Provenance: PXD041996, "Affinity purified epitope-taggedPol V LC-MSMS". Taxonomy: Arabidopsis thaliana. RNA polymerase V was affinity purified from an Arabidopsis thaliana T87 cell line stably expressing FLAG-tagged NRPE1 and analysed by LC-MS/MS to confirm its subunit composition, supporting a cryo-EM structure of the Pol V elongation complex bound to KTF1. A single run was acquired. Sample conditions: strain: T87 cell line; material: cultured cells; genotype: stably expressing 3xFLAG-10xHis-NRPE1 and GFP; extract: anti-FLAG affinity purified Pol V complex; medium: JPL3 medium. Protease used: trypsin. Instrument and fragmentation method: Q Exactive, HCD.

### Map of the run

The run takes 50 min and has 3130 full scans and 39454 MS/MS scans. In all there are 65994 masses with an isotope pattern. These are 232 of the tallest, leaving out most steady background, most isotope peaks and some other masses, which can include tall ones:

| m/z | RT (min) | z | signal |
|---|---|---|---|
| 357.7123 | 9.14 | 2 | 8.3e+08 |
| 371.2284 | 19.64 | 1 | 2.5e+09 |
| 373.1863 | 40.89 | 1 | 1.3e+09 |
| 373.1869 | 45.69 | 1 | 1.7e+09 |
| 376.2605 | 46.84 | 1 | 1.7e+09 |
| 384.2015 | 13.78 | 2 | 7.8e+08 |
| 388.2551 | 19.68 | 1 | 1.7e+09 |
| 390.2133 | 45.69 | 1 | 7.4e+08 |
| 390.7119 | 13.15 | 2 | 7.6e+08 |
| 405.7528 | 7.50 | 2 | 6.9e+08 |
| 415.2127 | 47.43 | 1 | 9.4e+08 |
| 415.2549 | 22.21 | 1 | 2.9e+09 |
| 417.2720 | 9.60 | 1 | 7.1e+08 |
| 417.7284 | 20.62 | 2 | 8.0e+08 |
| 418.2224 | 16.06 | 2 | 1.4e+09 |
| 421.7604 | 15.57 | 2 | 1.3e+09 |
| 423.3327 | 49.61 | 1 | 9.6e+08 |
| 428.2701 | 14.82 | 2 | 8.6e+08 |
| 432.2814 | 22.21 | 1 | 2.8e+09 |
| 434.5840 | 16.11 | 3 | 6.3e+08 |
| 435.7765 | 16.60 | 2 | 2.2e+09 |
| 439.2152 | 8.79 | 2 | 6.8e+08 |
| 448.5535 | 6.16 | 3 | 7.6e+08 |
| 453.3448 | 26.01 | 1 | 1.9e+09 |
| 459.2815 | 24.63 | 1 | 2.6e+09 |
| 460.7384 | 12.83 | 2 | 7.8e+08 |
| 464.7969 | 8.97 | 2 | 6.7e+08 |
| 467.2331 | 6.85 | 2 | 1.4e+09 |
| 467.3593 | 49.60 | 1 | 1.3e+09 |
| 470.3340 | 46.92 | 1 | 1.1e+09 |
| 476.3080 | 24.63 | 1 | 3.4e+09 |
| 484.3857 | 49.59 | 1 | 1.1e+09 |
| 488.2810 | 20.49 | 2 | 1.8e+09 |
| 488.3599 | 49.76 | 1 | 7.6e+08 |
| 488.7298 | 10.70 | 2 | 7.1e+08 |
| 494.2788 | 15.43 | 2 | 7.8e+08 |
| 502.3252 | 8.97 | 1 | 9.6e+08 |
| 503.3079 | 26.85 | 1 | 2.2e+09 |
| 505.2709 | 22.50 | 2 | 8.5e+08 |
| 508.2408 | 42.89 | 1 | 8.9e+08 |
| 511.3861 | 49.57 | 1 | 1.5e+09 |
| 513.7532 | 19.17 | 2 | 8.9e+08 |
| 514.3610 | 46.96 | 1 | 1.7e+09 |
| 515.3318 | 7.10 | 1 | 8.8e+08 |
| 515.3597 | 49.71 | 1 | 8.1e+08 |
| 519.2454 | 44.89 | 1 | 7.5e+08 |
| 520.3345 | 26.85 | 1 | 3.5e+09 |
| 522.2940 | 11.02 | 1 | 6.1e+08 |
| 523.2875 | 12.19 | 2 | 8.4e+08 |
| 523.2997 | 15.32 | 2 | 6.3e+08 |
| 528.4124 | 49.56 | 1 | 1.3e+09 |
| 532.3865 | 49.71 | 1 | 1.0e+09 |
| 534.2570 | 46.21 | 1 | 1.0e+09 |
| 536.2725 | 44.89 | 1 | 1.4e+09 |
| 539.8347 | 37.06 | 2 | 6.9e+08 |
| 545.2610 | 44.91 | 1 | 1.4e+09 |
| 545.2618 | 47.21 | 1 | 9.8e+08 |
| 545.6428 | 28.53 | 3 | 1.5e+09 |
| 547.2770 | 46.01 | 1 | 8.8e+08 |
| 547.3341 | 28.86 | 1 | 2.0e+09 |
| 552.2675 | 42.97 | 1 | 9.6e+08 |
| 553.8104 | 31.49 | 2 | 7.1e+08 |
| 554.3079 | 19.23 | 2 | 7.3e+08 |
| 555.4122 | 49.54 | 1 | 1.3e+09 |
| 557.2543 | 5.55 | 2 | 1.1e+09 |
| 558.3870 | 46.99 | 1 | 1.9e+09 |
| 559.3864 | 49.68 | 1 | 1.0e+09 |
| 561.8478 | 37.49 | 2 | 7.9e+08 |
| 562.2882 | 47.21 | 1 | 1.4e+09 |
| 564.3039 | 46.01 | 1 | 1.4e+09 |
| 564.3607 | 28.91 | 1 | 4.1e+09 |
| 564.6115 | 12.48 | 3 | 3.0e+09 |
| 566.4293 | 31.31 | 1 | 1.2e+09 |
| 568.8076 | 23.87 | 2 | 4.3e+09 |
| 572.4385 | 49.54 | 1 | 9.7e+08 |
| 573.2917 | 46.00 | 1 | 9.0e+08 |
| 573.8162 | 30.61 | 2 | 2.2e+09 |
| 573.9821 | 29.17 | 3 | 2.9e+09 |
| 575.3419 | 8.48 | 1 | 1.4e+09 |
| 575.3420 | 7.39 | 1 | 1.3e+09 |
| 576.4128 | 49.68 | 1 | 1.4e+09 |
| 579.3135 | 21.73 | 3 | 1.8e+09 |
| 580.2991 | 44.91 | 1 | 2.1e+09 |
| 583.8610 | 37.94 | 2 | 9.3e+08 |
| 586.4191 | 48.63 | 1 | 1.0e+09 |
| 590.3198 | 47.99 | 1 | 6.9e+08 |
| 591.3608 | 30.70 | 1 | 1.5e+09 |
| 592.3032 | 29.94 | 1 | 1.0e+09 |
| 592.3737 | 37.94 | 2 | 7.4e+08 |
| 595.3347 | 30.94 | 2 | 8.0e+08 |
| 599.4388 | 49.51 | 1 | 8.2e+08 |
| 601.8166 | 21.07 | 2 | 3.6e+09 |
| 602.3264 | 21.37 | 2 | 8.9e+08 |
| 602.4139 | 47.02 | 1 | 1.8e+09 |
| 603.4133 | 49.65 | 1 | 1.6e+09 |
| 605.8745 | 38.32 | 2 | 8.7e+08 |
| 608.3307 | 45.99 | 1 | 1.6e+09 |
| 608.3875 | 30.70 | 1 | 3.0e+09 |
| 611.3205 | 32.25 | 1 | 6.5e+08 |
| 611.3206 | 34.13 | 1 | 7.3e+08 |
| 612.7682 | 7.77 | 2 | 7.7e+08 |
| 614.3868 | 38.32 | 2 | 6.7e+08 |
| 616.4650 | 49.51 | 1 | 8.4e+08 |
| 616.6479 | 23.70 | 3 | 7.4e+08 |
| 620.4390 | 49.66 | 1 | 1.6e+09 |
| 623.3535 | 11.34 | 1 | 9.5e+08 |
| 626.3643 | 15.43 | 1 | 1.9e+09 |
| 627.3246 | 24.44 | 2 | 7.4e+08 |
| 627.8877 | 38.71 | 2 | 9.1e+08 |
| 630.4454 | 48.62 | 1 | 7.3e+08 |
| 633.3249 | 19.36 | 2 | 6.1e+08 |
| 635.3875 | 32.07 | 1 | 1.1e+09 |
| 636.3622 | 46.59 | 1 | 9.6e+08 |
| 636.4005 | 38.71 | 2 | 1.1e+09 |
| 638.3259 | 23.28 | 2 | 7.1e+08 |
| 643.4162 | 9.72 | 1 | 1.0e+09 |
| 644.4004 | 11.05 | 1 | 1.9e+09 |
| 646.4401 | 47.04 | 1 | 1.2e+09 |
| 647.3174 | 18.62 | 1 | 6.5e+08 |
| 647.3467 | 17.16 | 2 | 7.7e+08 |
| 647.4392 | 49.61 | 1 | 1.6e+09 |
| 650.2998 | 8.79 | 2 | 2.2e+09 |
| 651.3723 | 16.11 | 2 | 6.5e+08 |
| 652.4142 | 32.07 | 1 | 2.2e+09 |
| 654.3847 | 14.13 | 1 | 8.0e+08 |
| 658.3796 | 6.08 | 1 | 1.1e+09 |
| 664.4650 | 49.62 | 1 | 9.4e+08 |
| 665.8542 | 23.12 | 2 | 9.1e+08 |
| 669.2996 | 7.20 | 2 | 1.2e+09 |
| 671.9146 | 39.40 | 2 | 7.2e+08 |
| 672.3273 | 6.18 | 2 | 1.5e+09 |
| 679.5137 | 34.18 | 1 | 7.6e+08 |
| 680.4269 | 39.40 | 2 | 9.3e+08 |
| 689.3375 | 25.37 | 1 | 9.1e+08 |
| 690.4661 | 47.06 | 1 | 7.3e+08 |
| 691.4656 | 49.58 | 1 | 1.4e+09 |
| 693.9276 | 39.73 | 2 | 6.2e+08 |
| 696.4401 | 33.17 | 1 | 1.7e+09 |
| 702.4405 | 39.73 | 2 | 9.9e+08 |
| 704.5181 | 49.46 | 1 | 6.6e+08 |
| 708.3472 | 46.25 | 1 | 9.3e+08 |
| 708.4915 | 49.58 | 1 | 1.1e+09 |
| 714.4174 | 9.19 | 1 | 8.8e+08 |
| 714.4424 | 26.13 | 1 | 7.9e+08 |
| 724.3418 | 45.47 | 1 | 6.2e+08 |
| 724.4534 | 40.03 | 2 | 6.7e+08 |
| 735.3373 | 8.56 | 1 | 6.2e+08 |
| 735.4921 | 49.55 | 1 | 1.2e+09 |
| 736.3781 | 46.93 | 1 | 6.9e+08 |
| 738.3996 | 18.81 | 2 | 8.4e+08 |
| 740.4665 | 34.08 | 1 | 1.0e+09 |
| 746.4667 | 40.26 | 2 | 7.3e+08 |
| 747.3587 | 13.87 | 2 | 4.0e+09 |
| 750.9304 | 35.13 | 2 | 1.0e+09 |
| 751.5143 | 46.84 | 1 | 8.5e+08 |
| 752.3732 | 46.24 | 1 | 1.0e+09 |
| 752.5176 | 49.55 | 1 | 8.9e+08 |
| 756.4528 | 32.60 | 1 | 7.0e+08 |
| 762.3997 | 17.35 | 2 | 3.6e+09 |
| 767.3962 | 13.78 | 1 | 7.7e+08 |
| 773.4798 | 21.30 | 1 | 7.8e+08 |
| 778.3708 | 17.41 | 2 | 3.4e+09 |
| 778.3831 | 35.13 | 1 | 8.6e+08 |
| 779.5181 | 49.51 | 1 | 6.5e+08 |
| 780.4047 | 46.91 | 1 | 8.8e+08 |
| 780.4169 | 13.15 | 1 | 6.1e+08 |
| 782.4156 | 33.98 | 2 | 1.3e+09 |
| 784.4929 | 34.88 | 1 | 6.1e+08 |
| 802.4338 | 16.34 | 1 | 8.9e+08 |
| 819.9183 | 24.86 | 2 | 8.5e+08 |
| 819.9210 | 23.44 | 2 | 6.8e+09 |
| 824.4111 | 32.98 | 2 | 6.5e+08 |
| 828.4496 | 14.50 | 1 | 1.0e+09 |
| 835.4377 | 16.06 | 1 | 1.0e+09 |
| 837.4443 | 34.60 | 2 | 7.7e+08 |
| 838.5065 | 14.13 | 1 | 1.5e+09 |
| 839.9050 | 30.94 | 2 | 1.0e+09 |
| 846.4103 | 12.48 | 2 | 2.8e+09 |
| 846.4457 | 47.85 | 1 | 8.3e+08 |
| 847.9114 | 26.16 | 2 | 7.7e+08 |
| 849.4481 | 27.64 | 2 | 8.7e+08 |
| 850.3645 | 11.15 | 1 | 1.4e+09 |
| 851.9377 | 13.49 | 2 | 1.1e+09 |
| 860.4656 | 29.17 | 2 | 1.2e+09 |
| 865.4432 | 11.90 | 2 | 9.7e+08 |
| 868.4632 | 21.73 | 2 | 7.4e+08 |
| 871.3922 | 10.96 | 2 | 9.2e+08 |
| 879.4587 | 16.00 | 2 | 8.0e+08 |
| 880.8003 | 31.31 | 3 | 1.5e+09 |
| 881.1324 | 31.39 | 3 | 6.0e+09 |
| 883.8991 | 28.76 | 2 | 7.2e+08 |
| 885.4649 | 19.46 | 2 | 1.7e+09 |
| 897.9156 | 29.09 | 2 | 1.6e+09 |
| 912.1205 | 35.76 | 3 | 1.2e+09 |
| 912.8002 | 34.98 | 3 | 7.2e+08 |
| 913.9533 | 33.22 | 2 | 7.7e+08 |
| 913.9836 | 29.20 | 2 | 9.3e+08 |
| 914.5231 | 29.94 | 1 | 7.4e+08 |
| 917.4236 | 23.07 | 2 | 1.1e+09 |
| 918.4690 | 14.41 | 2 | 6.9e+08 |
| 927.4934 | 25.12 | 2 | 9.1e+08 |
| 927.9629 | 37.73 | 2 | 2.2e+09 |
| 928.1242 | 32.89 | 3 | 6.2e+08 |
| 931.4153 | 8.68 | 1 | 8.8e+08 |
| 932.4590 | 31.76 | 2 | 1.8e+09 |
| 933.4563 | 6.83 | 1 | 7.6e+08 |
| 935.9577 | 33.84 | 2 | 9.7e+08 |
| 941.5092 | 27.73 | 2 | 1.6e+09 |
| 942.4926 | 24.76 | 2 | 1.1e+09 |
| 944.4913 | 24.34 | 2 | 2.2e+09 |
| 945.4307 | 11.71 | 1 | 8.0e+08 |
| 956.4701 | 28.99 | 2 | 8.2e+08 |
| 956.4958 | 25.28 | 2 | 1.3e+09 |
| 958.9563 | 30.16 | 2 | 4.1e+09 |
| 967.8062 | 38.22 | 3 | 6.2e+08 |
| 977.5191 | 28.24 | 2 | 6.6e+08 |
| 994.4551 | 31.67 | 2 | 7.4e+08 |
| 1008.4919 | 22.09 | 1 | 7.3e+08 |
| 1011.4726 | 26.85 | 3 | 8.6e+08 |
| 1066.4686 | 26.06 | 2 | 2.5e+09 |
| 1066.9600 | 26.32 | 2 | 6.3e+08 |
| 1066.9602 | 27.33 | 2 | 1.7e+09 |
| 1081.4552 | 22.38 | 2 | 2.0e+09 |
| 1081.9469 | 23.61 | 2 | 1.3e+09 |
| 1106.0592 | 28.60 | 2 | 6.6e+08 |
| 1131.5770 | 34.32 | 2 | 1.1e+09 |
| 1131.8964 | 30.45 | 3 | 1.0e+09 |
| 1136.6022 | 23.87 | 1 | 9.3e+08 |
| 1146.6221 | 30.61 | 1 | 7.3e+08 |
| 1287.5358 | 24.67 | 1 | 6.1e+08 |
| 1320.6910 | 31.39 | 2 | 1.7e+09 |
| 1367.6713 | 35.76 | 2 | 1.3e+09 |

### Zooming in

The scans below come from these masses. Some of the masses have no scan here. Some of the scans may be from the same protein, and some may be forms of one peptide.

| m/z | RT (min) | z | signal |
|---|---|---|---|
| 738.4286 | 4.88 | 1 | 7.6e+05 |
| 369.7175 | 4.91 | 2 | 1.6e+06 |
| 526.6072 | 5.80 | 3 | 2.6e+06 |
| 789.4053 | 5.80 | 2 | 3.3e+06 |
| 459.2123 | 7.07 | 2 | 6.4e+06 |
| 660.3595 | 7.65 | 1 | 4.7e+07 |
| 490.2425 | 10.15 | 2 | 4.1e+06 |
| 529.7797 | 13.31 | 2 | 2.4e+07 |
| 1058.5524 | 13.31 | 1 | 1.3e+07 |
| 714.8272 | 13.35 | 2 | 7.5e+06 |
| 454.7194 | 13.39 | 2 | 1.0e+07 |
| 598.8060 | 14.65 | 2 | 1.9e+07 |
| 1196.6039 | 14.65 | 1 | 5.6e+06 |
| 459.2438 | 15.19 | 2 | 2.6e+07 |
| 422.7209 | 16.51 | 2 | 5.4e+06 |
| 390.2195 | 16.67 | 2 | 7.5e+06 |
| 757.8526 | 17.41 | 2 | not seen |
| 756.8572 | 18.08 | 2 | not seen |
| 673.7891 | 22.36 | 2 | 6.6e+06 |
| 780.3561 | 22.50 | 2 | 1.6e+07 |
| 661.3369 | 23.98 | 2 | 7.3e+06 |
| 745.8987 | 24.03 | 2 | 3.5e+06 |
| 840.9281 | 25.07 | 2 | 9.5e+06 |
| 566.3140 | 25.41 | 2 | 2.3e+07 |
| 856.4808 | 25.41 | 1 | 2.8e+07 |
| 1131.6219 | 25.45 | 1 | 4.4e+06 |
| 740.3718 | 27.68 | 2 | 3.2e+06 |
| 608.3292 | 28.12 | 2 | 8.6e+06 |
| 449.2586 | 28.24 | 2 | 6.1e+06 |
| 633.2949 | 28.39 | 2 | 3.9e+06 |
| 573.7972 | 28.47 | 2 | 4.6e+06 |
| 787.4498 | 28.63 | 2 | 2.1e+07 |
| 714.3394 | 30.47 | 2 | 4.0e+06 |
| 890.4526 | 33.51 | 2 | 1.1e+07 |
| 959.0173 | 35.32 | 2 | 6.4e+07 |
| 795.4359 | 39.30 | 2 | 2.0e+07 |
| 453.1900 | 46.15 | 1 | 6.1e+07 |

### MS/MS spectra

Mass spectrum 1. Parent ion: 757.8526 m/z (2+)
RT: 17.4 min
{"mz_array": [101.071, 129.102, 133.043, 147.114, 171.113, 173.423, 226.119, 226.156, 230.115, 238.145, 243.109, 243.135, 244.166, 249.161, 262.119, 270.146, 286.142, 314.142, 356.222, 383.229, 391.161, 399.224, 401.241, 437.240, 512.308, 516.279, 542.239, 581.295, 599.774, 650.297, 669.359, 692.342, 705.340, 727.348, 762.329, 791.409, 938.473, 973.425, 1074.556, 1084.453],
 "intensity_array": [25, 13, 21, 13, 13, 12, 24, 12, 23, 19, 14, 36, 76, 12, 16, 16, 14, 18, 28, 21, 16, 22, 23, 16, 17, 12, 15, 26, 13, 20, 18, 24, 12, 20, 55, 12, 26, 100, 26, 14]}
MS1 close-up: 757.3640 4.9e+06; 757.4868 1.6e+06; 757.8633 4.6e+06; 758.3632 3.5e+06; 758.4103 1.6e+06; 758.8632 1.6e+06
Peptide candidates:
- TDC(+57.02)SIFVYGSHTK | 90%
From: Ribosome production factor 2 homolog (At3g23620, Q9LUG5)
Fragment annotation: 129.102 [y1-H2O]; 133.043 [immonium C(cam)]; 147.114 [y1]; 692.342 [y6]; 791.409 [y7]; 938.473 [y8]

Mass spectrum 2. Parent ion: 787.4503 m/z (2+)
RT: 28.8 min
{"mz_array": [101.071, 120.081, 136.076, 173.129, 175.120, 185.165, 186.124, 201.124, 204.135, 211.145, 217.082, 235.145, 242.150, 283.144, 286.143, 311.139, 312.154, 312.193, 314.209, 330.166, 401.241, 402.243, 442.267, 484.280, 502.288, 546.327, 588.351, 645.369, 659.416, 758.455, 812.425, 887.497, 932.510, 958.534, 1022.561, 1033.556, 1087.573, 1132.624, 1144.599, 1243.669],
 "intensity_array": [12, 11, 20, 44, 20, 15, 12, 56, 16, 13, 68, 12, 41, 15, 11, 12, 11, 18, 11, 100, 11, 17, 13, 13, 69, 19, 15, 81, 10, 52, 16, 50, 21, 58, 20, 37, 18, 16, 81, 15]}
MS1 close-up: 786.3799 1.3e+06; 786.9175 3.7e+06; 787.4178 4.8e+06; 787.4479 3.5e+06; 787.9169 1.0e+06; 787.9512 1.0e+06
Peptide candidates:
- TVIQVTGSEIGSVVGK | 90%
From: Replication protein A 14 kDa subunit A (RPA3A, Q9LXK1)
Fragment annotation: 101.071 [immonium Q]; 173.129 [a2]; 186.124 [y2-H2O]; 201.124 [b2]; 204.135 [y2]; 312.154 [internal-SEI-H2O]; 314.209 [b3]; 330.166 [internal-SEI]; 442.267 [b4]; 546.327 [y6]; 659.416 [y7]; 932.510 [y10]; 1033.556 [y11]; 1132.624 [y12]

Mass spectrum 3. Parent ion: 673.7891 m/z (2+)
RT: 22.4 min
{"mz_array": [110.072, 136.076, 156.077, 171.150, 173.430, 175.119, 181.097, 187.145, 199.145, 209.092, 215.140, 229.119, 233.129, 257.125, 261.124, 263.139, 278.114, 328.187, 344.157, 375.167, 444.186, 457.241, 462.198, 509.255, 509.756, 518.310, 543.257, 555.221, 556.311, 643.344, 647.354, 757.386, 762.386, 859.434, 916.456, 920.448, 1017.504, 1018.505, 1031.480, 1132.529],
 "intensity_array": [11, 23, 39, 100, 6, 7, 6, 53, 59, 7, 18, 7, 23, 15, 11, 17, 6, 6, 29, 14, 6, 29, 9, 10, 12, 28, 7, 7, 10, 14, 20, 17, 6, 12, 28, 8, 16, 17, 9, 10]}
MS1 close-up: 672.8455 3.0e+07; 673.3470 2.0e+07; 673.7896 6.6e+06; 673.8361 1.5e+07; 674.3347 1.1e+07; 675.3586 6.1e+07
Peptide candidates:
- VHDDC(+57.02)SGAIEPF | 45%
From: Ribose-phosphate pyrophosphokinase 5, chloroplastic (PRS5, O64888), if the peptide is right
Fragment annotation: 110.072 [immonium H]; 263.139 [y2]

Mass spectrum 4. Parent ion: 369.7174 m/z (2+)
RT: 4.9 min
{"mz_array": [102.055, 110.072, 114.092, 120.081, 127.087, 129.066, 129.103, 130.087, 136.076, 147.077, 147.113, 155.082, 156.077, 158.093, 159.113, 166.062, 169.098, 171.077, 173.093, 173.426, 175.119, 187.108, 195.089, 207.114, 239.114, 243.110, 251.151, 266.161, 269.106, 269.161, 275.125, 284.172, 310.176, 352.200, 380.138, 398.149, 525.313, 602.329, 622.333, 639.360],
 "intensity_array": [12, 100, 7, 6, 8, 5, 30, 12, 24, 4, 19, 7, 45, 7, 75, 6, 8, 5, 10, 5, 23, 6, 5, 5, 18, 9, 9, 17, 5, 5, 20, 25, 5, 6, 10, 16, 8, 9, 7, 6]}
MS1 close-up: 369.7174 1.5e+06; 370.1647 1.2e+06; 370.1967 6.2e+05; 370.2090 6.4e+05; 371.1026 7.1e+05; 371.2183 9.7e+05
Peptide candidates:
- VNGAIHK | 98%
From: Large ribosomal subunit protein eL21z/eL21y (RPL21A, Q43291) (or a close relative)
Fragment annotation: 110.072 [immonium H]; 129.103 [y1-H2O]; 130.087 [y1-NH3]; 147.113 [y1]; 243.110 [internal-NGA]; 266.161 [y2-H2O]; 284.172 [y2]; 525.313 [y5]; 622.333 [y6-NH3]; 639.360 [y6]

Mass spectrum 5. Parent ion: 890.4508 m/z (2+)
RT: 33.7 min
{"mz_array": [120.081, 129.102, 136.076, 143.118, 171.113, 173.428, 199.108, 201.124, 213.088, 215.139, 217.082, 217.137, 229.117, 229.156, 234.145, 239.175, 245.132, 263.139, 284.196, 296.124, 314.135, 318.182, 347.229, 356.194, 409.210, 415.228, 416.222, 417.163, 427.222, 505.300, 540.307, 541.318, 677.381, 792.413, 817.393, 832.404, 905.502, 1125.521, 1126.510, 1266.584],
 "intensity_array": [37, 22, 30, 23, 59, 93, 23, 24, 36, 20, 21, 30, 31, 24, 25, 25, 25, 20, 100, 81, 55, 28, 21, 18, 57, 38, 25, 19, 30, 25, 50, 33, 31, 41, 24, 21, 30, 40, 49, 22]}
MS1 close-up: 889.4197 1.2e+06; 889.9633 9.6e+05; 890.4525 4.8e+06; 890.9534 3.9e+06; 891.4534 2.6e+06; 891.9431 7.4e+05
Peptide candidates:
- VAIMVDDMIDTAGTISK | 99%
From: Ribose-phosphate pyrophosphokinase 5, chloroplastic (PRS5, O64888)
Fragment annotation: 129.102 [y1-H2O]; 143.118 [a2]; 171.113 [b2]; 234.145 [y2]; 284.196 [b3]; 347.229 [y3]; 505.300 [y5]; 677.381 [y7]; 792.413 [y8]; 832.404 [y16-NH3²⁺]; 905.502 [y9]; 1266.584 [y12]

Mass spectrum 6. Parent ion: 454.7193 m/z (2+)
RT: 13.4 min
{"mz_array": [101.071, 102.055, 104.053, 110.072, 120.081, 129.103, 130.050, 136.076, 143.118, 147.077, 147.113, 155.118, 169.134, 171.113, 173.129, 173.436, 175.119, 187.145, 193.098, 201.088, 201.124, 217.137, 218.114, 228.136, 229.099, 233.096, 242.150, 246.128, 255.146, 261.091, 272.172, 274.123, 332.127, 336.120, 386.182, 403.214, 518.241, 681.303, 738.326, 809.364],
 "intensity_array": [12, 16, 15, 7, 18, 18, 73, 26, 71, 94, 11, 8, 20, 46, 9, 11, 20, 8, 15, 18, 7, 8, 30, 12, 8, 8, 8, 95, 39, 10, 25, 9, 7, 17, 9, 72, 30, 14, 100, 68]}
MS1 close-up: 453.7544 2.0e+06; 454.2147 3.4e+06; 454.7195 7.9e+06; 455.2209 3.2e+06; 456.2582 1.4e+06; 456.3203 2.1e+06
Peptide candidates:
- VAGYDMPR | 99%
From: Cytochrome P450, family 81, subfamily D, polypeptide 8 (CYP81D8, Q9SZT7)
Fragment annotation: 104.053 [immonium M]; 136.076 [immonium Y]; 143.118 [a2]; 171.113 [b2]; 175.119 [y1]; 228.136 [b3]; 229.099 [internal-MP]; 255.146 [y2-NH3]; 272.172 [y2]; 336.120 [internal-GYD]; 403.214 [y3]; 518.241 [y4]; 681.303 [y5]; 738.326 [y6]; 809.364 [y7]

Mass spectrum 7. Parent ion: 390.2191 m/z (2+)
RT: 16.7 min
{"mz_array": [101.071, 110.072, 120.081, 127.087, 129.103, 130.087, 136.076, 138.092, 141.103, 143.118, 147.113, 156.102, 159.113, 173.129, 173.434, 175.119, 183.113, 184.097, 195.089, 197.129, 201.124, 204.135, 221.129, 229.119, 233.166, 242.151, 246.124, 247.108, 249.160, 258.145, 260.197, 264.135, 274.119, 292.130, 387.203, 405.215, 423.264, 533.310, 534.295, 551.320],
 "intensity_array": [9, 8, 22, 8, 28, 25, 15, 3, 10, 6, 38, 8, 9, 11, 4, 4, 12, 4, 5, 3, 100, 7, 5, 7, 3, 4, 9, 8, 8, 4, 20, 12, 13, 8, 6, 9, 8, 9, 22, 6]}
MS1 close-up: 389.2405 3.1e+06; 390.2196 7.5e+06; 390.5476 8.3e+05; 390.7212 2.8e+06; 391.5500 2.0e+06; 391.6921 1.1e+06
Peptide candidates: unidentified

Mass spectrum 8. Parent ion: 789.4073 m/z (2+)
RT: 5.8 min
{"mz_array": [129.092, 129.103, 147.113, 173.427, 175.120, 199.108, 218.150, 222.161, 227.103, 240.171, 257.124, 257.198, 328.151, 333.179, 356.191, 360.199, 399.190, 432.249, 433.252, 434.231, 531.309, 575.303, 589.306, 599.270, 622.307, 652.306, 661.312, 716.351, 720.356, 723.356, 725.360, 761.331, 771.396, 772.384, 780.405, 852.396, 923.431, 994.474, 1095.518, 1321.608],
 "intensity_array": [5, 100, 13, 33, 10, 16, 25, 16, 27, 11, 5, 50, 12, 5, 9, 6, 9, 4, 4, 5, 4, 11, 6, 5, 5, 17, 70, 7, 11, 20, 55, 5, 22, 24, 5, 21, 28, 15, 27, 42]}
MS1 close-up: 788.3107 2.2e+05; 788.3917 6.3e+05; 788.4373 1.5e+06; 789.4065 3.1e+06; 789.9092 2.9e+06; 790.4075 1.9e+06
Peptide candidates:
- KKPETAAETSTSEAK | 99%
From: Calnexin homolog 2 (At5g07340, Q38798)
Fragment annotation: 129.103 [y1-H2O]; 147.113 [y1]; 199.108 [internal-PE-CO]; 218.150 [y2]; 227.103 [internal-PE]; 240.171 [b2-NH3]; 257.198 [b2]; 328.151 [internal-PET]; 399.190 [internal-PETA]; 434.231 [y4]; 599.270 [internal-PETAAE]; 622.307 [y6]; 652.306 [y13-H2O²⁺]; 661.312 [y13²⁺]; 716.351 [b14²⁺]; 723.356 [y7]; 725.360 [y14²⁺]; 780.405 [parent-H2O²⁺]; 852.396 [y8]; 923.431 [y9]; 994.474 [y10]; 1095.518 [y11]; 1321.608 [y13]

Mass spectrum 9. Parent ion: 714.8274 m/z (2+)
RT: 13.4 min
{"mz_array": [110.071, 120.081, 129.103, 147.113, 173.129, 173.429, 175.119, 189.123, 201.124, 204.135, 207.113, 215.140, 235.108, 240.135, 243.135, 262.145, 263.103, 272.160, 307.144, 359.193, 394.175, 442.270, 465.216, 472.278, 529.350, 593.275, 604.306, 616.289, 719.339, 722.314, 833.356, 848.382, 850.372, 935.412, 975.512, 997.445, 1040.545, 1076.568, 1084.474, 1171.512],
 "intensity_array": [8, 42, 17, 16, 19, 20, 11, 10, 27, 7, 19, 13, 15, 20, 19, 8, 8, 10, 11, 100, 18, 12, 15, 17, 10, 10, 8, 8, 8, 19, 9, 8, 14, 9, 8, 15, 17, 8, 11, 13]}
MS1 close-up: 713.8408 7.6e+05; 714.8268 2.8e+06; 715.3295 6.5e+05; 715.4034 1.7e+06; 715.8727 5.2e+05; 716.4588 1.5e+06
Peptide candidates:
- GSISSFQEQASC(+57.02)K | 99%
From: Glutamine-dependent NAD(+) synthetase (At1g55090, Q9C723)
Fragment annotation: 120.081 [immonium F]; 129.103 [y1-H2O]; 147.113 [y1]; 240.135 [b3-H2O]; 307.144 [y2]; 394.175 [y3]; 465.216 [y4]; 593.275 [y5]; 722.314 [y6]; 833.356 [y7-NH3]; 850.372 [y7]; 997.445 [y8]; 1084.474 [y9]; 1171.512 [y10]

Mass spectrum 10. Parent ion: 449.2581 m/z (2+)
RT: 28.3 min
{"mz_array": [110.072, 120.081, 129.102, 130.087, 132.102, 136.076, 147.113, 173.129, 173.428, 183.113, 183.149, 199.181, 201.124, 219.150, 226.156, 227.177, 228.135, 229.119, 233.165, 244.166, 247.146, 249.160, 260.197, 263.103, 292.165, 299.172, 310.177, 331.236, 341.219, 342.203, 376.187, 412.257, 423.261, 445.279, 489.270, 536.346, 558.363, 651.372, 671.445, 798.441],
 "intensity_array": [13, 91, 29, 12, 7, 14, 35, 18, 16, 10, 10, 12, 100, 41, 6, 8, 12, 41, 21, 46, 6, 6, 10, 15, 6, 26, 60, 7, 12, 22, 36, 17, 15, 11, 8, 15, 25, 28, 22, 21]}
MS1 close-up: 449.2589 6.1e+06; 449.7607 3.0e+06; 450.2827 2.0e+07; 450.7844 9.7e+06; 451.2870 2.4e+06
Peptide candidates:
- VFDLLYK | 99%
From: Calnexin homolog 2 (At5g07340, Q38798)
Fragment annotation: 120.081 [immonium F]; 129.102 [y1-H2O]; 130.087 [y1-NH3]; 136.076 [immonium Y]; 147.113 [y1]; 219.150 [a2]; 247.146 [b2]; 292.165 [y2-H2O]; 310.177 [y2]; 342.203 [internal-DLL]; 376.187 [internal-FDL]; 423.261 [y3]; 489.270 [internal-FDLL]; 536.346 [y4]; 651.372 [y5]; 798.441 [y6]

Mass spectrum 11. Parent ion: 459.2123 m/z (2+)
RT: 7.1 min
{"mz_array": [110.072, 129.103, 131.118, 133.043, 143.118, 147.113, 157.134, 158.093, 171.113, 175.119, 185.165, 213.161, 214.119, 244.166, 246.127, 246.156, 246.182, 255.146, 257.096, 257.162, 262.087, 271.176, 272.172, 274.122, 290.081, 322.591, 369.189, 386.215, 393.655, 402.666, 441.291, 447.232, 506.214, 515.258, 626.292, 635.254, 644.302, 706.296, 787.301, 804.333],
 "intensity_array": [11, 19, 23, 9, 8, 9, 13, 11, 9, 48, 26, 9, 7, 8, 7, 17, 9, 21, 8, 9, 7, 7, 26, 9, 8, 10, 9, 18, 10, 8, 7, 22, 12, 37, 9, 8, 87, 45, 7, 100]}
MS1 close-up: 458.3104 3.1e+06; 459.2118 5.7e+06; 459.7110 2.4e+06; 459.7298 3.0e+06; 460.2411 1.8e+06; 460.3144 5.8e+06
Peptide candidates:
- IC(+57.02)EENPR | 98%
From: Pentatricopeptide repeat-containing protein At1g15480, mitochondrial (At1g15480, Q9XI21)
Fragment annotation: 133.043 [immonium C(cam)]; 158.093 [y1-NH3]; 175.119 [y1]; 246.127 [a2]; 255.146 [y2-NH3]; 262.087 [internal-C(+57.02)E-CO]; 272.172 [y2]; 274.122 [b2]; 290.081 [internal-C(+57.02)E]; 369.189 [y3-NH3]; 386.215 [y3]; 402.666 [y6²⁺]; 515.258 [y4]; 626.292 [y5-H2O]; 644.302 [y5]; 787.301 [y6-NH3]; 804.333 [y6]

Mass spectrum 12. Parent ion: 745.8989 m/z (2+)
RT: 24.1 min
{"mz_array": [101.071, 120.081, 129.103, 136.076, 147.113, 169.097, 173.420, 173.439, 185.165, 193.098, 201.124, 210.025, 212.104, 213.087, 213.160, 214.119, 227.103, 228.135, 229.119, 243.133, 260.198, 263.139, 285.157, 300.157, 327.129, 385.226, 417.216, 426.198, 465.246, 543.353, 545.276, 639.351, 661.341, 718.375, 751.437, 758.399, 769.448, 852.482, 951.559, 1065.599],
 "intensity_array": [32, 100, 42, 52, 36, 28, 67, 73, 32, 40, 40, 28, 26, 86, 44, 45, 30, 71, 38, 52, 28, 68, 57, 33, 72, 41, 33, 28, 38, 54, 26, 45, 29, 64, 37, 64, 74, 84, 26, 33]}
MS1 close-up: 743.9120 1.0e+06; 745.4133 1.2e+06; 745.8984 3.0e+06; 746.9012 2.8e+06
Peptide candidates:
- VNPDNVTYNTILK | 99%
From: Pentatricopeptide repeat-containing protein At2g16880 (At2g16880, Q9ZVX5)
Fragment annotation: 129.103 [y1-H2O]; 136.076 [immonium Y]; 147.113 [y1]; 214.119 [b2]; 260.198 [y2]; 327.129 [internal-NPD]; 426.198 [b4]; 639.351 [y11²⁺]; 751.437 [y6]; 852.482 [y7]; 951.559 [y8]; 1065.599 [y9]

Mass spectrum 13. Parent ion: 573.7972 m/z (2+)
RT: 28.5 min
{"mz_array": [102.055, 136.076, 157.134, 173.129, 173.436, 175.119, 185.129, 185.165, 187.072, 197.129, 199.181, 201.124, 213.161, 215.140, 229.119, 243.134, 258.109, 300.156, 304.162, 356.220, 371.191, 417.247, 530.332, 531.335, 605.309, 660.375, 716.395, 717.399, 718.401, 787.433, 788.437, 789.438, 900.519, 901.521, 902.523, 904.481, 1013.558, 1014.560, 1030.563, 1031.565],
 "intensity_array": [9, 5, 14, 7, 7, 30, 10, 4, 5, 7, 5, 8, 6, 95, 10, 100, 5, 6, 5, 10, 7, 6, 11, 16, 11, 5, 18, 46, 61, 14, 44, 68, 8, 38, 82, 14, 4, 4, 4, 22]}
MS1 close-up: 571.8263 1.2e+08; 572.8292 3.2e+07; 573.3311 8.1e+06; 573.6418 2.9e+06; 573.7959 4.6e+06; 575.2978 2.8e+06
Peptide candidates:
- LEDALGMLER | 99%
From: Pentatricopeptide repeat-containing protein At2g16880 (At2g16880, Q9ZVX5)
Fragment annotation: 102.055 [immonium E]; 157.134 [internal-AL-CO]; 175.119 [y1]; 185.129 [internal-AL]; 187.072 [internal-DA]; 215.140 [a2]; 243.134 [b2]; 300.156 [internal-DAL]; 304.162 [y2]; 417.247 [y3]; 605.309 [y5]; 789.438 [y7]

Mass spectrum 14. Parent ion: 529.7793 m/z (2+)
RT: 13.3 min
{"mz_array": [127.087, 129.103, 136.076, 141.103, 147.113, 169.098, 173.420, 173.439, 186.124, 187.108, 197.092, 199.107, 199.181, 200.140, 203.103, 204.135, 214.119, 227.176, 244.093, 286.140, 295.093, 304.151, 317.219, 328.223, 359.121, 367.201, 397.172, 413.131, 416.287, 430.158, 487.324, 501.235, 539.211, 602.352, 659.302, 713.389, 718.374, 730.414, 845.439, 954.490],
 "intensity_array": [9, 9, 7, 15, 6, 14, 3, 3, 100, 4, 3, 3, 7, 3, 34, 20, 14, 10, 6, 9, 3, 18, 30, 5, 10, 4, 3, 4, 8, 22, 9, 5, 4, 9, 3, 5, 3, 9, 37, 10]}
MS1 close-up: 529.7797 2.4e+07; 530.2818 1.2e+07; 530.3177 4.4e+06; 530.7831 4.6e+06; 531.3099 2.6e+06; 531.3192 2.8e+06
Peptide candidates:
- NVDQDAVLGK | 99%
From: Ribosome production factor 2 homolog (At3g23620, Q9LUG5)
Fragment annotation: 129.103 [y1-H2O]; 147.113 [y1]; 186.124 [a2]; 187.108 [y2-NH3]; 197.092 [b2-NH3]; 204.135 [y2]; 214.119 [b2]; 244.093 [internal-DQ]; 286.140 [internal-DAV]; 317.219 [y3]; 359.121 [internal-DQD]; 416.287 [y4]; 430.158 [internal-DQDA]; 487.324 [y5]; 602.352 [y6]; 713.389 [y7-NH3]; 730.414 [y7]; 845.439 [y8]

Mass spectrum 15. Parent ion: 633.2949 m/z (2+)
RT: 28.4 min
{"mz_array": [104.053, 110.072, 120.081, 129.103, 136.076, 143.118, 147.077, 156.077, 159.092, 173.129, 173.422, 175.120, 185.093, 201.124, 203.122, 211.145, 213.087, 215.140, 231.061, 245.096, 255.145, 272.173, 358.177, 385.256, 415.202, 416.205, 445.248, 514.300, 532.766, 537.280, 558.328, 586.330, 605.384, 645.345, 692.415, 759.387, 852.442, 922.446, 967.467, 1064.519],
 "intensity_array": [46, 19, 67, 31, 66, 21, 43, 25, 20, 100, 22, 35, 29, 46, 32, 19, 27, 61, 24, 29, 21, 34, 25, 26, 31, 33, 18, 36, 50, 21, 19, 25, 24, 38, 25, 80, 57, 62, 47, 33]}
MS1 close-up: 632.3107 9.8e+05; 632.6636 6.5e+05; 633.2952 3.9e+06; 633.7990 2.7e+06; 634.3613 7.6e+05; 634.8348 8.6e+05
Peptide candidates:
- DDLYNMELPR | 99%
From: Midasin (MDN1, A0A1P8AUY4)
Fragment annotation: 104.053 [immonium M]; 136.076 [immonium Y]; 175.120 [y1]; 231.061 [b2]; 255.145 [y2-NH3]; 272.173 [y2]; 385.256 [y3]; 514.300 [y4]; 645.345 [y5]; 759.387 [y6]; 922.446 [y7]

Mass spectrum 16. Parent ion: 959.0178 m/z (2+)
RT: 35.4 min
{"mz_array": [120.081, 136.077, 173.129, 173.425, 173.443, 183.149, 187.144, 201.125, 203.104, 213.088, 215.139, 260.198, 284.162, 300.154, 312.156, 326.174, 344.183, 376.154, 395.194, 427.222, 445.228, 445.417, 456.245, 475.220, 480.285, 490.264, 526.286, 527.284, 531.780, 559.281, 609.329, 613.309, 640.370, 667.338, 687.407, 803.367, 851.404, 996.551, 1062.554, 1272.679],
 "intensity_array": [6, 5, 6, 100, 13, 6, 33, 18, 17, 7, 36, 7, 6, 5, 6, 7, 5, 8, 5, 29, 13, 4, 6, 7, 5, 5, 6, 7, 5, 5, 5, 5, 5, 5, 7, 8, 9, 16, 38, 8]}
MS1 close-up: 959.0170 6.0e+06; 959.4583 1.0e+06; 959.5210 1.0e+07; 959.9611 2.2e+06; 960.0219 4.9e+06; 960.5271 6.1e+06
Peptide candidates:
- TLETVTPIPYDVVNDLK | 90%
From: Large ribosomal subunit protein eL21z/eL21y (RPL21A, Q43291) (or a close relative)
Fragment annotation: 136.077 [immonium Y]; 173.129 [internal-TV-CO]; 187.144 [a2]; 201.125 [internal-TV]; 215.139 [b2]; 260.198 [y2]; 326.174 [b3-H2O]; 344.183 [b3]; 376.154 [internal-PYD]; 427.222 [b4-H2O]; 445.228 [b4]; 475.220 [internal-PYDV]; 526.286 [b5-H2O]; 531.780 [y9²⁺]; 687.407 [y6]; 1062.554 [y9]; 1272.679 [y11]

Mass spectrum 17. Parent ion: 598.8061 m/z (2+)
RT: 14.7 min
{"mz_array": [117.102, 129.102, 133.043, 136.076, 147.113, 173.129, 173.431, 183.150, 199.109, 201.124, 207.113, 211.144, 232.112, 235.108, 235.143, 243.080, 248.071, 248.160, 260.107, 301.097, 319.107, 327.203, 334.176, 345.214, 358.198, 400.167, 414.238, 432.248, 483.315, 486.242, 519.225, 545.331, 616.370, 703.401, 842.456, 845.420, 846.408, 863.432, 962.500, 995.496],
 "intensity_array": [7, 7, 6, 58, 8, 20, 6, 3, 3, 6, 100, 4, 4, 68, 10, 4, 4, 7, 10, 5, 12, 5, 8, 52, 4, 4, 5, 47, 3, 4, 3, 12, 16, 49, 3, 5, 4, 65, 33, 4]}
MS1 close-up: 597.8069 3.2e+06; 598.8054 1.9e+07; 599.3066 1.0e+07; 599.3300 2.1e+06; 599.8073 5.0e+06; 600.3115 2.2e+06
Peptide candidates:
- AYVC(+57.02)SAISPTK | 99%
From: Ribosome production factor 2 homolog (At3g23620, Q9LUG5)
Fragment annotation: 129.102 [y1-H2O]; 133.043 [immonium C(cam)]; 136.076 [immonium Y]; 147.113 [y1]; 173.129 [internal-IS-CO]; 199.109 [internal-PT]; 201.124 [internal-IS]; 207.113 [a2]; 232.112 [internal-VC(+57.02)-CO]; 235.108 [b2]; 248.071 [internal-C(+57.02)S]; 248.160 [y2]; 260.107 [internal-VC(+57.02)]; 301.097 [internal-C(+57.02)SA-H2O]; 319.107 [internal-C(+57.02)SA]; 327.203 [y3-H2O]; 334.176 [b3]; 345.214 [y3]; 414.238 [y4-H2O]; 432.248 [y4]; 545.331 [y5]; 616.370 [y6]; 703.401 [y7]; 845.420 [y8-H2O]; 846.408 [y8-NH3]; 863.432 [y8]; 962.500 [y9]

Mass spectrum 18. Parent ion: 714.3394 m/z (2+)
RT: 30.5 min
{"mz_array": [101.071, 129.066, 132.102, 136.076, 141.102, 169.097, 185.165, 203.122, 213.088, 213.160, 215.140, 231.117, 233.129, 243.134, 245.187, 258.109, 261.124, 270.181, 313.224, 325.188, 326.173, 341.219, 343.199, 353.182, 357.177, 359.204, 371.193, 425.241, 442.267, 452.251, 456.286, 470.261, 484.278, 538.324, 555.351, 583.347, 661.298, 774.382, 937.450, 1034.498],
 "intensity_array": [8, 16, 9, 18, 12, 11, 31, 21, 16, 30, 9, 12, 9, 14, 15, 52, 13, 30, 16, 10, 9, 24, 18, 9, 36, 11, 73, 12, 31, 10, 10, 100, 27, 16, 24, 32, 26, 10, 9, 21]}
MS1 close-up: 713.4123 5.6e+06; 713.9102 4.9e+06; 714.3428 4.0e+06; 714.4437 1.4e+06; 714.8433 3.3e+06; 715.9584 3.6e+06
Peptide candidates:
- MVYPYLPEEMR | 90%
From: Protein TIC 40, chloroplastic (TIC40, Q9FMD5)
Fragment annotation: 136.076 [immonium Y]; 203.122 [a2]; 231.117 [b2]; 661.298 [y5]; 774.382 [y6]; 937.450 [y7]; 1034.498 [y8]

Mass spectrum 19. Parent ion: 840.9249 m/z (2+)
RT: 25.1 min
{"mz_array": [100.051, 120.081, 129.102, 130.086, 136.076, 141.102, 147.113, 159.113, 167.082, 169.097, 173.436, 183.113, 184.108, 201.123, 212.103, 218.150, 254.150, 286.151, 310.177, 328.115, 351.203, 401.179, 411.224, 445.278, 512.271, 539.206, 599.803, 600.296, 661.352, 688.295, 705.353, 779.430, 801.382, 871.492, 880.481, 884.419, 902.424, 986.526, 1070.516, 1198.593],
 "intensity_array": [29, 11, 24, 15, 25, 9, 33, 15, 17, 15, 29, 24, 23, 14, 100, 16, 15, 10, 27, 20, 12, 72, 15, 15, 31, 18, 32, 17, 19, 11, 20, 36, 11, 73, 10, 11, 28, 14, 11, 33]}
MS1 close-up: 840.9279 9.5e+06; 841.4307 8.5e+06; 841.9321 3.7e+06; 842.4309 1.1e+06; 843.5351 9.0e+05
Peptide candidates:
- LSAPNPDDPLSENIAK | 99%
From: Ubiquitin-conjugating enzyme E2 35 (UBC35, Q94A97) (or a close relative)
Fragment annotation: 129.102 [y1-H2O]; 130.086 [y1-NH3]; 147.113 [y1]; 183.113 [b2-H2O]; 201.123 [b2]; 218.150 [y2]; 254.150 [b3-H2O]; 328.115 [internal-PDD]; 351.203 [b4-H2O]; 445.278 [y4]; 599.803 [y11²⁺]; 661.352 [y6]; 705.353 [y13²⁺]; 871.492 [y8]; 986.526 [y9]; 1198.593 [y11]

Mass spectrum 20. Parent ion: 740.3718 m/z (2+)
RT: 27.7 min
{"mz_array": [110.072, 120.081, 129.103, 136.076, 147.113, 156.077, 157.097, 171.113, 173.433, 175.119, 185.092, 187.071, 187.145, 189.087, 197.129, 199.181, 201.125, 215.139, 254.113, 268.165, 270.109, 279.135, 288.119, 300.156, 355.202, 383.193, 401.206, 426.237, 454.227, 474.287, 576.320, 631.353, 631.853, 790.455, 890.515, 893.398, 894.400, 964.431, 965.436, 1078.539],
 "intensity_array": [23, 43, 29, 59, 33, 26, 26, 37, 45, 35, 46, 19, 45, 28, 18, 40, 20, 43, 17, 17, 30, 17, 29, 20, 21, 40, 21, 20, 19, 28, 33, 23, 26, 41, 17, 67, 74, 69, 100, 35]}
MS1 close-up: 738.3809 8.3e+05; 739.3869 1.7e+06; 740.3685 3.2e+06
Peptide candidates:
- IGETIAGC(+57.02)SDLWR picked at isotope +2 | 90%
From: Midasin (MDN1, A0A1P8AUY4)
Fragment annotation: 171.113 [b2]; 175.119 [y1]; 270.109 [internal-GET-H2O]; 288.119 [internal-GET]; 300.156 [b3]; 383.193 [b4-H2O]; 401.206 [b4]; 474.287 [y3]; 893.398 [y7]; 894.400 [y7 M+1]; 964.431 [y8]; 965.436 [y8 M+1]

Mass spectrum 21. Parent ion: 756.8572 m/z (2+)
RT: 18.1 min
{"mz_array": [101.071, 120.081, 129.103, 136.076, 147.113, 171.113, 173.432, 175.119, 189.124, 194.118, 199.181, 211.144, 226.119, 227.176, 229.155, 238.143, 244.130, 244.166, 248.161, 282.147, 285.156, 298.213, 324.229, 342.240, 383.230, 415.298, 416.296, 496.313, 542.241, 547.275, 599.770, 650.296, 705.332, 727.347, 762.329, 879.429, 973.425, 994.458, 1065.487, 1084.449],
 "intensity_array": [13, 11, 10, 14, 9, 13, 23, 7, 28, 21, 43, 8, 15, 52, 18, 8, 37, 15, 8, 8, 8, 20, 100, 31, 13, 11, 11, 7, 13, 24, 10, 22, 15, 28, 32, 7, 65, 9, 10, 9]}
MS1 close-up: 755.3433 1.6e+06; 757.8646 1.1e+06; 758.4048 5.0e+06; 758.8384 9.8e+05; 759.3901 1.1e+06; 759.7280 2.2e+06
Peptide candidates:
- IGNYAN(+0.98)GQFPTDSK | 60%
From: Glutamine-dependent NAD(+) synthetase (At1g55090, Q9C723), if the peptide is right
Fragment annotation: 101.071 [immonium Q]; 120.081 [immonium F]; 129.103 [y1-H2O]; 136.076 [immonium Y]; 147.113 [y1]; 171.113 [b2]; 285.156 [b3]; 547.275 [y5]; 879.429 [y8]; 994.458 [y9]; 1065.487 [y10]

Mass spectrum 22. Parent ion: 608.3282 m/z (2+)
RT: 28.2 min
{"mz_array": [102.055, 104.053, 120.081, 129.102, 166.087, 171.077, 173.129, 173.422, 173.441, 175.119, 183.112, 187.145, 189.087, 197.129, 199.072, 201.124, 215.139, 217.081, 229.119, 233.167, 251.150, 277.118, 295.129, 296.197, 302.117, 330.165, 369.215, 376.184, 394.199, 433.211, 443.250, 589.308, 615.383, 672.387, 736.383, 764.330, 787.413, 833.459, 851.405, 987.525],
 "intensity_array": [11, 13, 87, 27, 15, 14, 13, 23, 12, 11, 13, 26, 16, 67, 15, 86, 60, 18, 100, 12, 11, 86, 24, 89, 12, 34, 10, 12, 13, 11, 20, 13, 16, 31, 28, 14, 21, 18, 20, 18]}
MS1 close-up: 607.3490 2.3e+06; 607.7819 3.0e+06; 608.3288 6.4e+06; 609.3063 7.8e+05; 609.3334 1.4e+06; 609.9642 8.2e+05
Peptide candidates:
- EVGPSMDLVIR | 50%
From: Ribosome production factor 2 homolog (At3g23620, Q9LUG5), if the peptide is right
Fragment annotation: 102.055 [a1]; 104.053 [immonium M]; 175.119 [y1]; 201.124 [a2]; 229.119 [b2]; 615.383 [y5]; 833.459 [y7]; 987.525 [y9]

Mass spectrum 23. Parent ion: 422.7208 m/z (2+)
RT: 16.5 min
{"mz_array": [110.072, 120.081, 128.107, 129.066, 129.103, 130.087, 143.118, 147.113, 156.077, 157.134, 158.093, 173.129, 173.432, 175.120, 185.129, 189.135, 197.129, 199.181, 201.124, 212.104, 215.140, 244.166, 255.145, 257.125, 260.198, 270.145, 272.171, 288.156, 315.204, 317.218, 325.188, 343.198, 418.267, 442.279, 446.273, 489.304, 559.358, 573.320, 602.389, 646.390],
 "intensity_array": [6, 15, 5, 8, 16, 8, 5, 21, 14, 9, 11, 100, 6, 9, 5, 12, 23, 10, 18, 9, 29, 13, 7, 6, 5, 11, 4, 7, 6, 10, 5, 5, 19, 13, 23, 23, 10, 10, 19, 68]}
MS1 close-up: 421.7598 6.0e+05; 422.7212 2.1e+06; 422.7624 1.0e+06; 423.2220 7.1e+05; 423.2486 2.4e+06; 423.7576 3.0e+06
Peptide candidates:
- GDVMGIPR | 80%
From: Midasin (MDN1, A0A1P8AUY4), if the peptide is right
Fragment annotation: 158.093 [y1-NH3]; 175.120 [y1]; 255.145 [y2-NH3]; 272.171 [y2]; 442.279 [y4]; 573.320 [y5]

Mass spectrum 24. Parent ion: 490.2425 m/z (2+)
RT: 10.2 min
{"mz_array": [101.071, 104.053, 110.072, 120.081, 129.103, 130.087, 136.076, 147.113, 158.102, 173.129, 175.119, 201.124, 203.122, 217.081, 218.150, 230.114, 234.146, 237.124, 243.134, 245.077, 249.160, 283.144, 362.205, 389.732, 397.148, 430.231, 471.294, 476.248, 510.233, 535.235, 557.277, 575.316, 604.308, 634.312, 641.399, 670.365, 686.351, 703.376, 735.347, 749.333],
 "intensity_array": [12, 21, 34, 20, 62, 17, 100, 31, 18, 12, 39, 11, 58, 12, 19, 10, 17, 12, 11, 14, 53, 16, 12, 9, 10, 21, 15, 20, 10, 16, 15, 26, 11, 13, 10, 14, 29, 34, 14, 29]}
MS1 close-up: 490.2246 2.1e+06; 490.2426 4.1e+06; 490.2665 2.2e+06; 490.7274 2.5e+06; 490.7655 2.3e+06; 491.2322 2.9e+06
Peptide candidates:
- GVTYEPDAK | 90%
From: Nucleolar complex-associated protein 3 (NOC3, F4IDJ0)
Fragment annotation: 129.103 [a2]; 130.087 [y1-NH3]; 136.076 [immonium Y]; 147.113 [y1]; 201.124 [y2-NH3]; 218.150 [y2]; 430.231 [y4]
Another precursor seems to contribute: DSHGIPQVK, charge 2, m/z 490.76; its peaks: 397.148 [b4]; 471.294 [y4]; 510.233 [b5]; 641.399 [y6]; 735.347 [b7]

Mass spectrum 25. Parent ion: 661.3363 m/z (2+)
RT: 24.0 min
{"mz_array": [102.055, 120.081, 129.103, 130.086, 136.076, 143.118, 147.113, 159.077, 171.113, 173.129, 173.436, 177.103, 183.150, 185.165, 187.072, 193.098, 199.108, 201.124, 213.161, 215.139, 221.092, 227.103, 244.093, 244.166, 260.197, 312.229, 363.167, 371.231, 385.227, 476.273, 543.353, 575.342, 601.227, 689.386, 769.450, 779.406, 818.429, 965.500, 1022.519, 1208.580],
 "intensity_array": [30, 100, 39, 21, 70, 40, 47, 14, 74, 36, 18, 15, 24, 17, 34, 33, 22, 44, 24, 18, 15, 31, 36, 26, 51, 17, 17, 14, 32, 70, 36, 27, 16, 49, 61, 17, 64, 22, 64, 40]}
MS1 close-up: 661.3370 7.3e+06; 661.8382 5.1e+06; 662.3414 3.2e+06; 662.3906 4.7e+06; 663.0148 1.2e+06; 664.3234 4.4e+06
Peptide candidates:
- IGEGFENVSELK | 99%
From: Ribosome production factor 2 homolog (At3g23620, Q9LUG5)
Fragment annotation: 102.055 [immonium E]; 120.081 [immonium F]; 129.103 [y1-H2O]; 130.086 [y1-NH3]; 143.118 [a2]; 147.113 [y1]; 159.077 [internal-GE-CO]; 171.113 [b2]; 187.072 [internal-GE]; 244.093 [internal-EN]; 260.197 [y2]; 371.231 [y3-H2O]; 476.273 [y4]; 575.342 [y5]; 689.386 [y6]; 818.429 [y7]; 965.500 [y8]; 1022.519 [y9]; 1208.580 [y11]

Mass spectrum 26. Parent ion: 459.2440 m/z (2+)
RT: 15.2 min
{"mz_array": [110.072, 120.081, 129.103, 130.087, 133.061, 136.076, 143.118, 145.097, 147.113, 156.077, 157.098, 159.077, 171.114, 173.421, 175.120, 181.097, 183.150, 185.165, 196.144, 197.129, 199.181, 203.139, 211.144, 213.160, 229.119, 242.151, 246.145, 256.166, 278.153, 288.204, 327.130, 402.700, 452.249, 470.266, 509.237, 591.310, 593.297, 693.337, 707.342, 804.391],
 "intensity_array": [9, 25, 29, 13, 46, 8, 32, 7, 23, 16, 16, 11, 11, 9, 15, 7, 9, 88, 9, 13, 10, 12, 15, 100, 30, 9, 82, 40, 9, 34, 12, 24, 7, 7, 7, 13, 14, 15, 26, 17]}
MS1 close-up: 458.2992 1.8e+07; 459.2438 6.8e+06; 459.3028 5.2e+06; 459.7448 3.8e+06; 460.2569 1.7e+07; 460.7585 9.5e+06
Peptide candidates:
- LPNDSLMK | 99%
From: Ribosome production factor 2 homolog (At3g23620, Q9LUG5)
Fragment annotation: 129.103 [y1-H2O]; 130.087 [y1-NH3]; 147.113 [y1]; 183.150 [a2]; 211.144 [b2]; 278.153 [y2]; 402.700 [y7²⁺]; 509.237 [b5-H2O]; 593.297 [y5]; 707.342 [y6]; 804.391 [y7]

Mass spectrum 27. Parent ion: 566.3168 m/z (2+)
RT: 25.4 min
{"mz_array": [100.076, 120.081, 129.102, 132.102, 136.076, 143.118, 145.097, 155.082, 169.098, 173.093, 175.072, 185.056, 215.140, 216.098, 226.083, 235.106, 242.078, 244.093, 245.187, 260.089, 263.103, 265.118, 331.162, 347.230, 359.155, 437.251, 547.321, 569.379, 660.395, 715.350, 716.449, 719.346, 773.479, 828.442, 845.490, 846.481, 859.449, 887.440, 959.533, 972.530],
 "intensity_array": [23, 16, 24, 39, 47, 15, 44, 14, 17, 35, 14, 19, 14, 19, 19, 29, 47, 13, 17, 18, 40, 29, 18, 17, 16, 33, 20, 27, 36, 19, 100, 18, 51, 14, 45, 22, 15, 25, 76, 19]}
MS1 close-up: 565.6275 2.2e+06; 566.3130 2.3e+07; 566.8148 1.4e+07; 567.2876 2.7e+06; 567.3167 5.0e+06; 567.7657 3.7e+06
Peptide candidates:
- DSGVILAESLK | 90%
From: Nucleolar complex-associated protein 3 (NOC3, F4IDJ0)
Fragment annotation: 129.102 [y1-H2O]; 175.072 [a2]; 185.056 [b2-H2O]; 242.078 [b3-H2O]; 260.089 [b3]; 331.162 [a4]; 347.230 [y3]; 359.155 [b4]; 660.395 [y6]; 773.479 [y7]

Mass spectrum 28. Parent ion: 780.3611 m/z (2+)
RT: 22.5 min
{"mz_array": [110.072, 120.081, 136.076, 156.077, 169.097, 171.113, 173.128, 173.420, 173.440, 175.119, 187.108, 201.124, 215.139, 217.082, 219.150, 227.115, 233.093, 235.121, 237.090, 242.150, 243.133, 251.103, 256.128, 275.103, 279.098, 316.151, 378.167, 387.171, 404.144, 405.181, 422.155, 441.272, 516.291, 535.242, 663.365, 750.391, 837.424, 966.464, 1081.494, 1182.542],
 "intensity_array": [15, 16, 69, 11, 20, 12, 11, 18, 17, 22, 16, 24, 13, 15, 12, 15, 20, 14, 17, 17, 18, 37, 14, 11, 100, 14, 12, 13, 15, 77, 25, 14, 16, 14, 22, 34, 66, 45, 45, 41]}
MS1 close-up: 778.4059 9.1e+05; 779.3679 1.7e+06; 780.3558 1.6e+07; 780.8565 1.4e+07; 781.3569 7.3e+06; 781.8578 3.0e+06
Peptide candidates:
- YDVTDESSFNNIR | 90%
From: Ras-related protein RABE1c (RABE1C, P28186) (or a close relative)
Fragment annotation: 120.081 [immonium F]; 136.076 [immonium Y]; 173.128 [internal-VT-CO]; 175.119 [y1]; 201.124 [internal-VT]; 217.082 [internal-TD]; 251.103 [a2]; 279.098 [b2]; 316.151 [internal-DVT]; 378.167 [b3]; 516.291 [y4]; 663.365 [y5]; 750.391 [y6]; 837.424 [y7]; 966.464 [y8]; 1081.494 [y9]; 1182.542 [y10]

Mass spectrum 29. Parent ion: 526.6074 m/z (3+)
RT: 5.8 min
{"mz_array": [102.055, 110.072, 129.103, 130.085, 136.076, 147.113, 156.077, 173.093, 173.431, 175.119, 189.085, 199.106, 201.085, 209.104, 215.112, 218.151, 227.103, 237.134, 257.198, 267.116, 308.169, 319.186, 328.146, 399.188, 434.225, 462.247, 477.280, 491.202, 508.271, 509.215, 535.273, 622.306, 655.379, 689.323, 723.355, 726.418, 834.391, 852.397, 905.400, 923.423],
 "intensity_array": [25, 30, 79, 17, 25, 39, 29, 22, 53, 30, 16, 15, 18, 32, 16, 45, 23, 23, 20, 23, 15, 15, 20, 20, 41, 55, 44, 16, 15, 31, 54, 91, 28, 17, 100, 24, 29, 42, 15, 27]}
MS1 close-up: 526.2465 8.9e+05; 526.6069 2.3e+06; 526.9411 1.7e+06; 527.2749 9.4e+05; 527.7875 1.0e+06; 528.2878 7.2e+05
Same neutral mass as scan 8, at another charge and at about the same time. The peaks in common include that scan's b2, y1, y2, y4, y6, y7 and y8.
Peptide candidates:
- KKPETAAETSTSEAK | 99%
From: Calnexin homolog 2 (At5g07340, Q38798)
Fragment annotation: 102.055 [immonium E]; 129.103 [b2²⁺]; 130.085 [y1-NH3]; 147.113 [y1]; 173.093 [internal-TA]; 201.085 [internal-AE]; 209.104 [y4-NH3²⁺]; 218.151 [y2]; 227.103 [internal-PE]; 257.198 [b2]; 319.186 [b6-H2O²⁺]; 399.188 [internal-PETA]; 434.225 [y4]; 535.273 [y5]; 622.306 [y6]; 655.379 [b6]; 723.355 [y7]; 726.418 [b7]; 834.391 [y8-H2O]; 852.397 [y8]

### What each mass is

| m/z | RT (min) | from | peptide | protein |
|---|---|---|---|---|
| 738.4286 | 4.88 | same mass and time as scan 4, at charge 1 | VNGAIHK | RPL21A (or a close relative) |
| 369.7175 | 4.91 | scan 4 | VNGAIHK | RPL21A (or a close relative) |
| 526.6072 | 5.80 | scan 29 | KKPETAAETSTSEAK | At5g07340 |
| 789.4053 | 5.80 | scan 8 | KKPETAAETSTSEAK | At5g07340 |
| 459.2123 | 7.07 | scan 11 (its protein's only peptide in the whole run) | IC(+57.02)EENPR | At1g15480 (rests on one peptide) |
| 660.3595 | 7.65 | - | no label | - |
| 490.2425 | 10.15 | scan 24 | GVTYEPDAK | NOC3 |
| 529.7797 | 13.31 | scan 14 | NVDQDAVLGK | At3g23620 |
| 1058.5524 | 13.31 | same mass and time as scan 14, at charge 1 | NVDQDAVLGK | At3g23620 |
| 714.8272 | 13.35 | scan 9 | GSISSFQEQASC(+57.02)K | At1g55090 |
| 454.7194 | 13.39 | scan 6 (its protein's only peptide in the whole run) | VAGYDMPR | CYP81D8 (rests on one peptide) |
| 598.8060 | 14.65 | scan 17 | AYVC(+57.02)SAISPTK | At3g23620 |
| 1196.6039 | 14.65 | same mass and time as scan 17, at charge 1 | AYVC(+57.02)SAISPTK | At3g23620 |
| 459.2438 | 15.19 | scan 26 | LPNDSLMK | At3g23620 |
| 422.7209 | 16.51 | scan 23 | GDVMGIPR (uncertain) | MDN1, if the peptide is right |
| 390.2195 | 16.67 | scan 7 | no label | - |
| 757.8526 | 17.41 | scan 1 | TDC(+57.02)SIFVYGSHTK | At3g23620 |
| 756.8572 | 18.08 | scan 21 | IGNYAN(+0.98)GQFPTDSK (uncertain) | At1g55090, if the peptide is right |
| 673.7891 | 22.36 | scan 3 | VHDDC(+57.02)SGAIEPF (only a guess) | PRS5, if the peptide is right |
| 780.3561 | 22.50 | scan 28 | YDVTDESSFNNIR | RABE1C (or a close relative) |
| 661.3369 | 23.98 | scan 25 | IGEGFENVSELK | At3g23620 |
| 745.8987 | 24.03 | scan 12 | VNPDNVTYNTILK | At2g16880 |
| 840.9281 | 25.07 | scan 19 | LSAPNPDDPLSENIAK | UBC35 (or a close relative) |
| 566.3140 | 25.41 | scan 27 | DSGVILAESLK | NOC3 |
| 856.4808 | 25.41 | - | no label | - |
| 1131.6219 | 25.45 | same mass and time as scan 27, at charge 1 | DSGVILAESLK | NOC3 |
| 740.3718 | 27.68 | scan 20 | IGETIAGC(+57.02)SDLWR picked at isotope +2 | MDN1 |
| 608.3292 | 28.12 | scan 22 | EVGPSMDLVIR (only a guess) | At3g23620, if the peptide is right |
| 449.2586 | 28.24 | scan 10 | VFDLLYK | At5g07340 |
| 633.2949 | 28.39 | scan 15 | DDLYNMELPR | MDN1 |
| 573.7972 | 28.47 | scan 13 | LEDALGMLER | At2g16880 |
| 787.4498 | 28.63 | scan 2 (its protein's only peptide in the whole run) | TVIQVTGSEIGSVVGK | RPA3A (rests on one peptide) |
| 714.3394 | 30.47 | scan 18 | MVYPYLPEEMR | TIC40 |
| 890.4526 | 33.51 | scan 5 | VAIMVDDMIDTAGTISK | PRS5 |
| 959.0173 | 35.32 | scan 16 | TLETVTPIPYDVVNDLK | RPL21A (or a close relative) |
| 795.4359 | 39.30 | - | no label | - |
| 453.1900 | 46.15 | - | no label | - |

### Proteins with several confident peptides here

- Scans 1, 14, 17, 25 and 26: 5 peptides of Ribosome production factor 2 homolog (At3g23620, Q9LUG5). These scans cover residues 85-97, 149-160, 186-196, 234-241 and 257-266 of its 314 residues. Scan 22 may belong here too.
- Scans 4 and 16: 2 peptides of Large ribosomal subunit protein eL21z/eL21y (RPL21A, Q43291). These scans cover residues 44-50 and 145-161 of its 164 residues. Each could also come from a close relative.
- Scans 8, 10 and 29: 2 peptides of Calnexin homolog 2 (At5g07340, Q38798). These scans cover residues 434-440 and 498-512 of its 532 residues.
- Scans 12 and 13: 2 peptides of Pentatricopeptide repeat-containing protein At2g16880 (At2g16880, Q9ZVX5). These scans cover residues 220-229 and 236-248 of its 743 residues.
- Scans 15 and 20: 2 peptides of Midasin (MDN1, A0A1P8AUY4). These scans cover residues 1324-1333 and 4053-4065 of its 5400 residues. Scan 23 may belong here too.
- Scans 24 and 27: 2 peptides of Nucleolar complex-associated protein 3 (NOC3, F4IDJ0). These scans cover residues 444-452 and 595-605 of its 830 residues.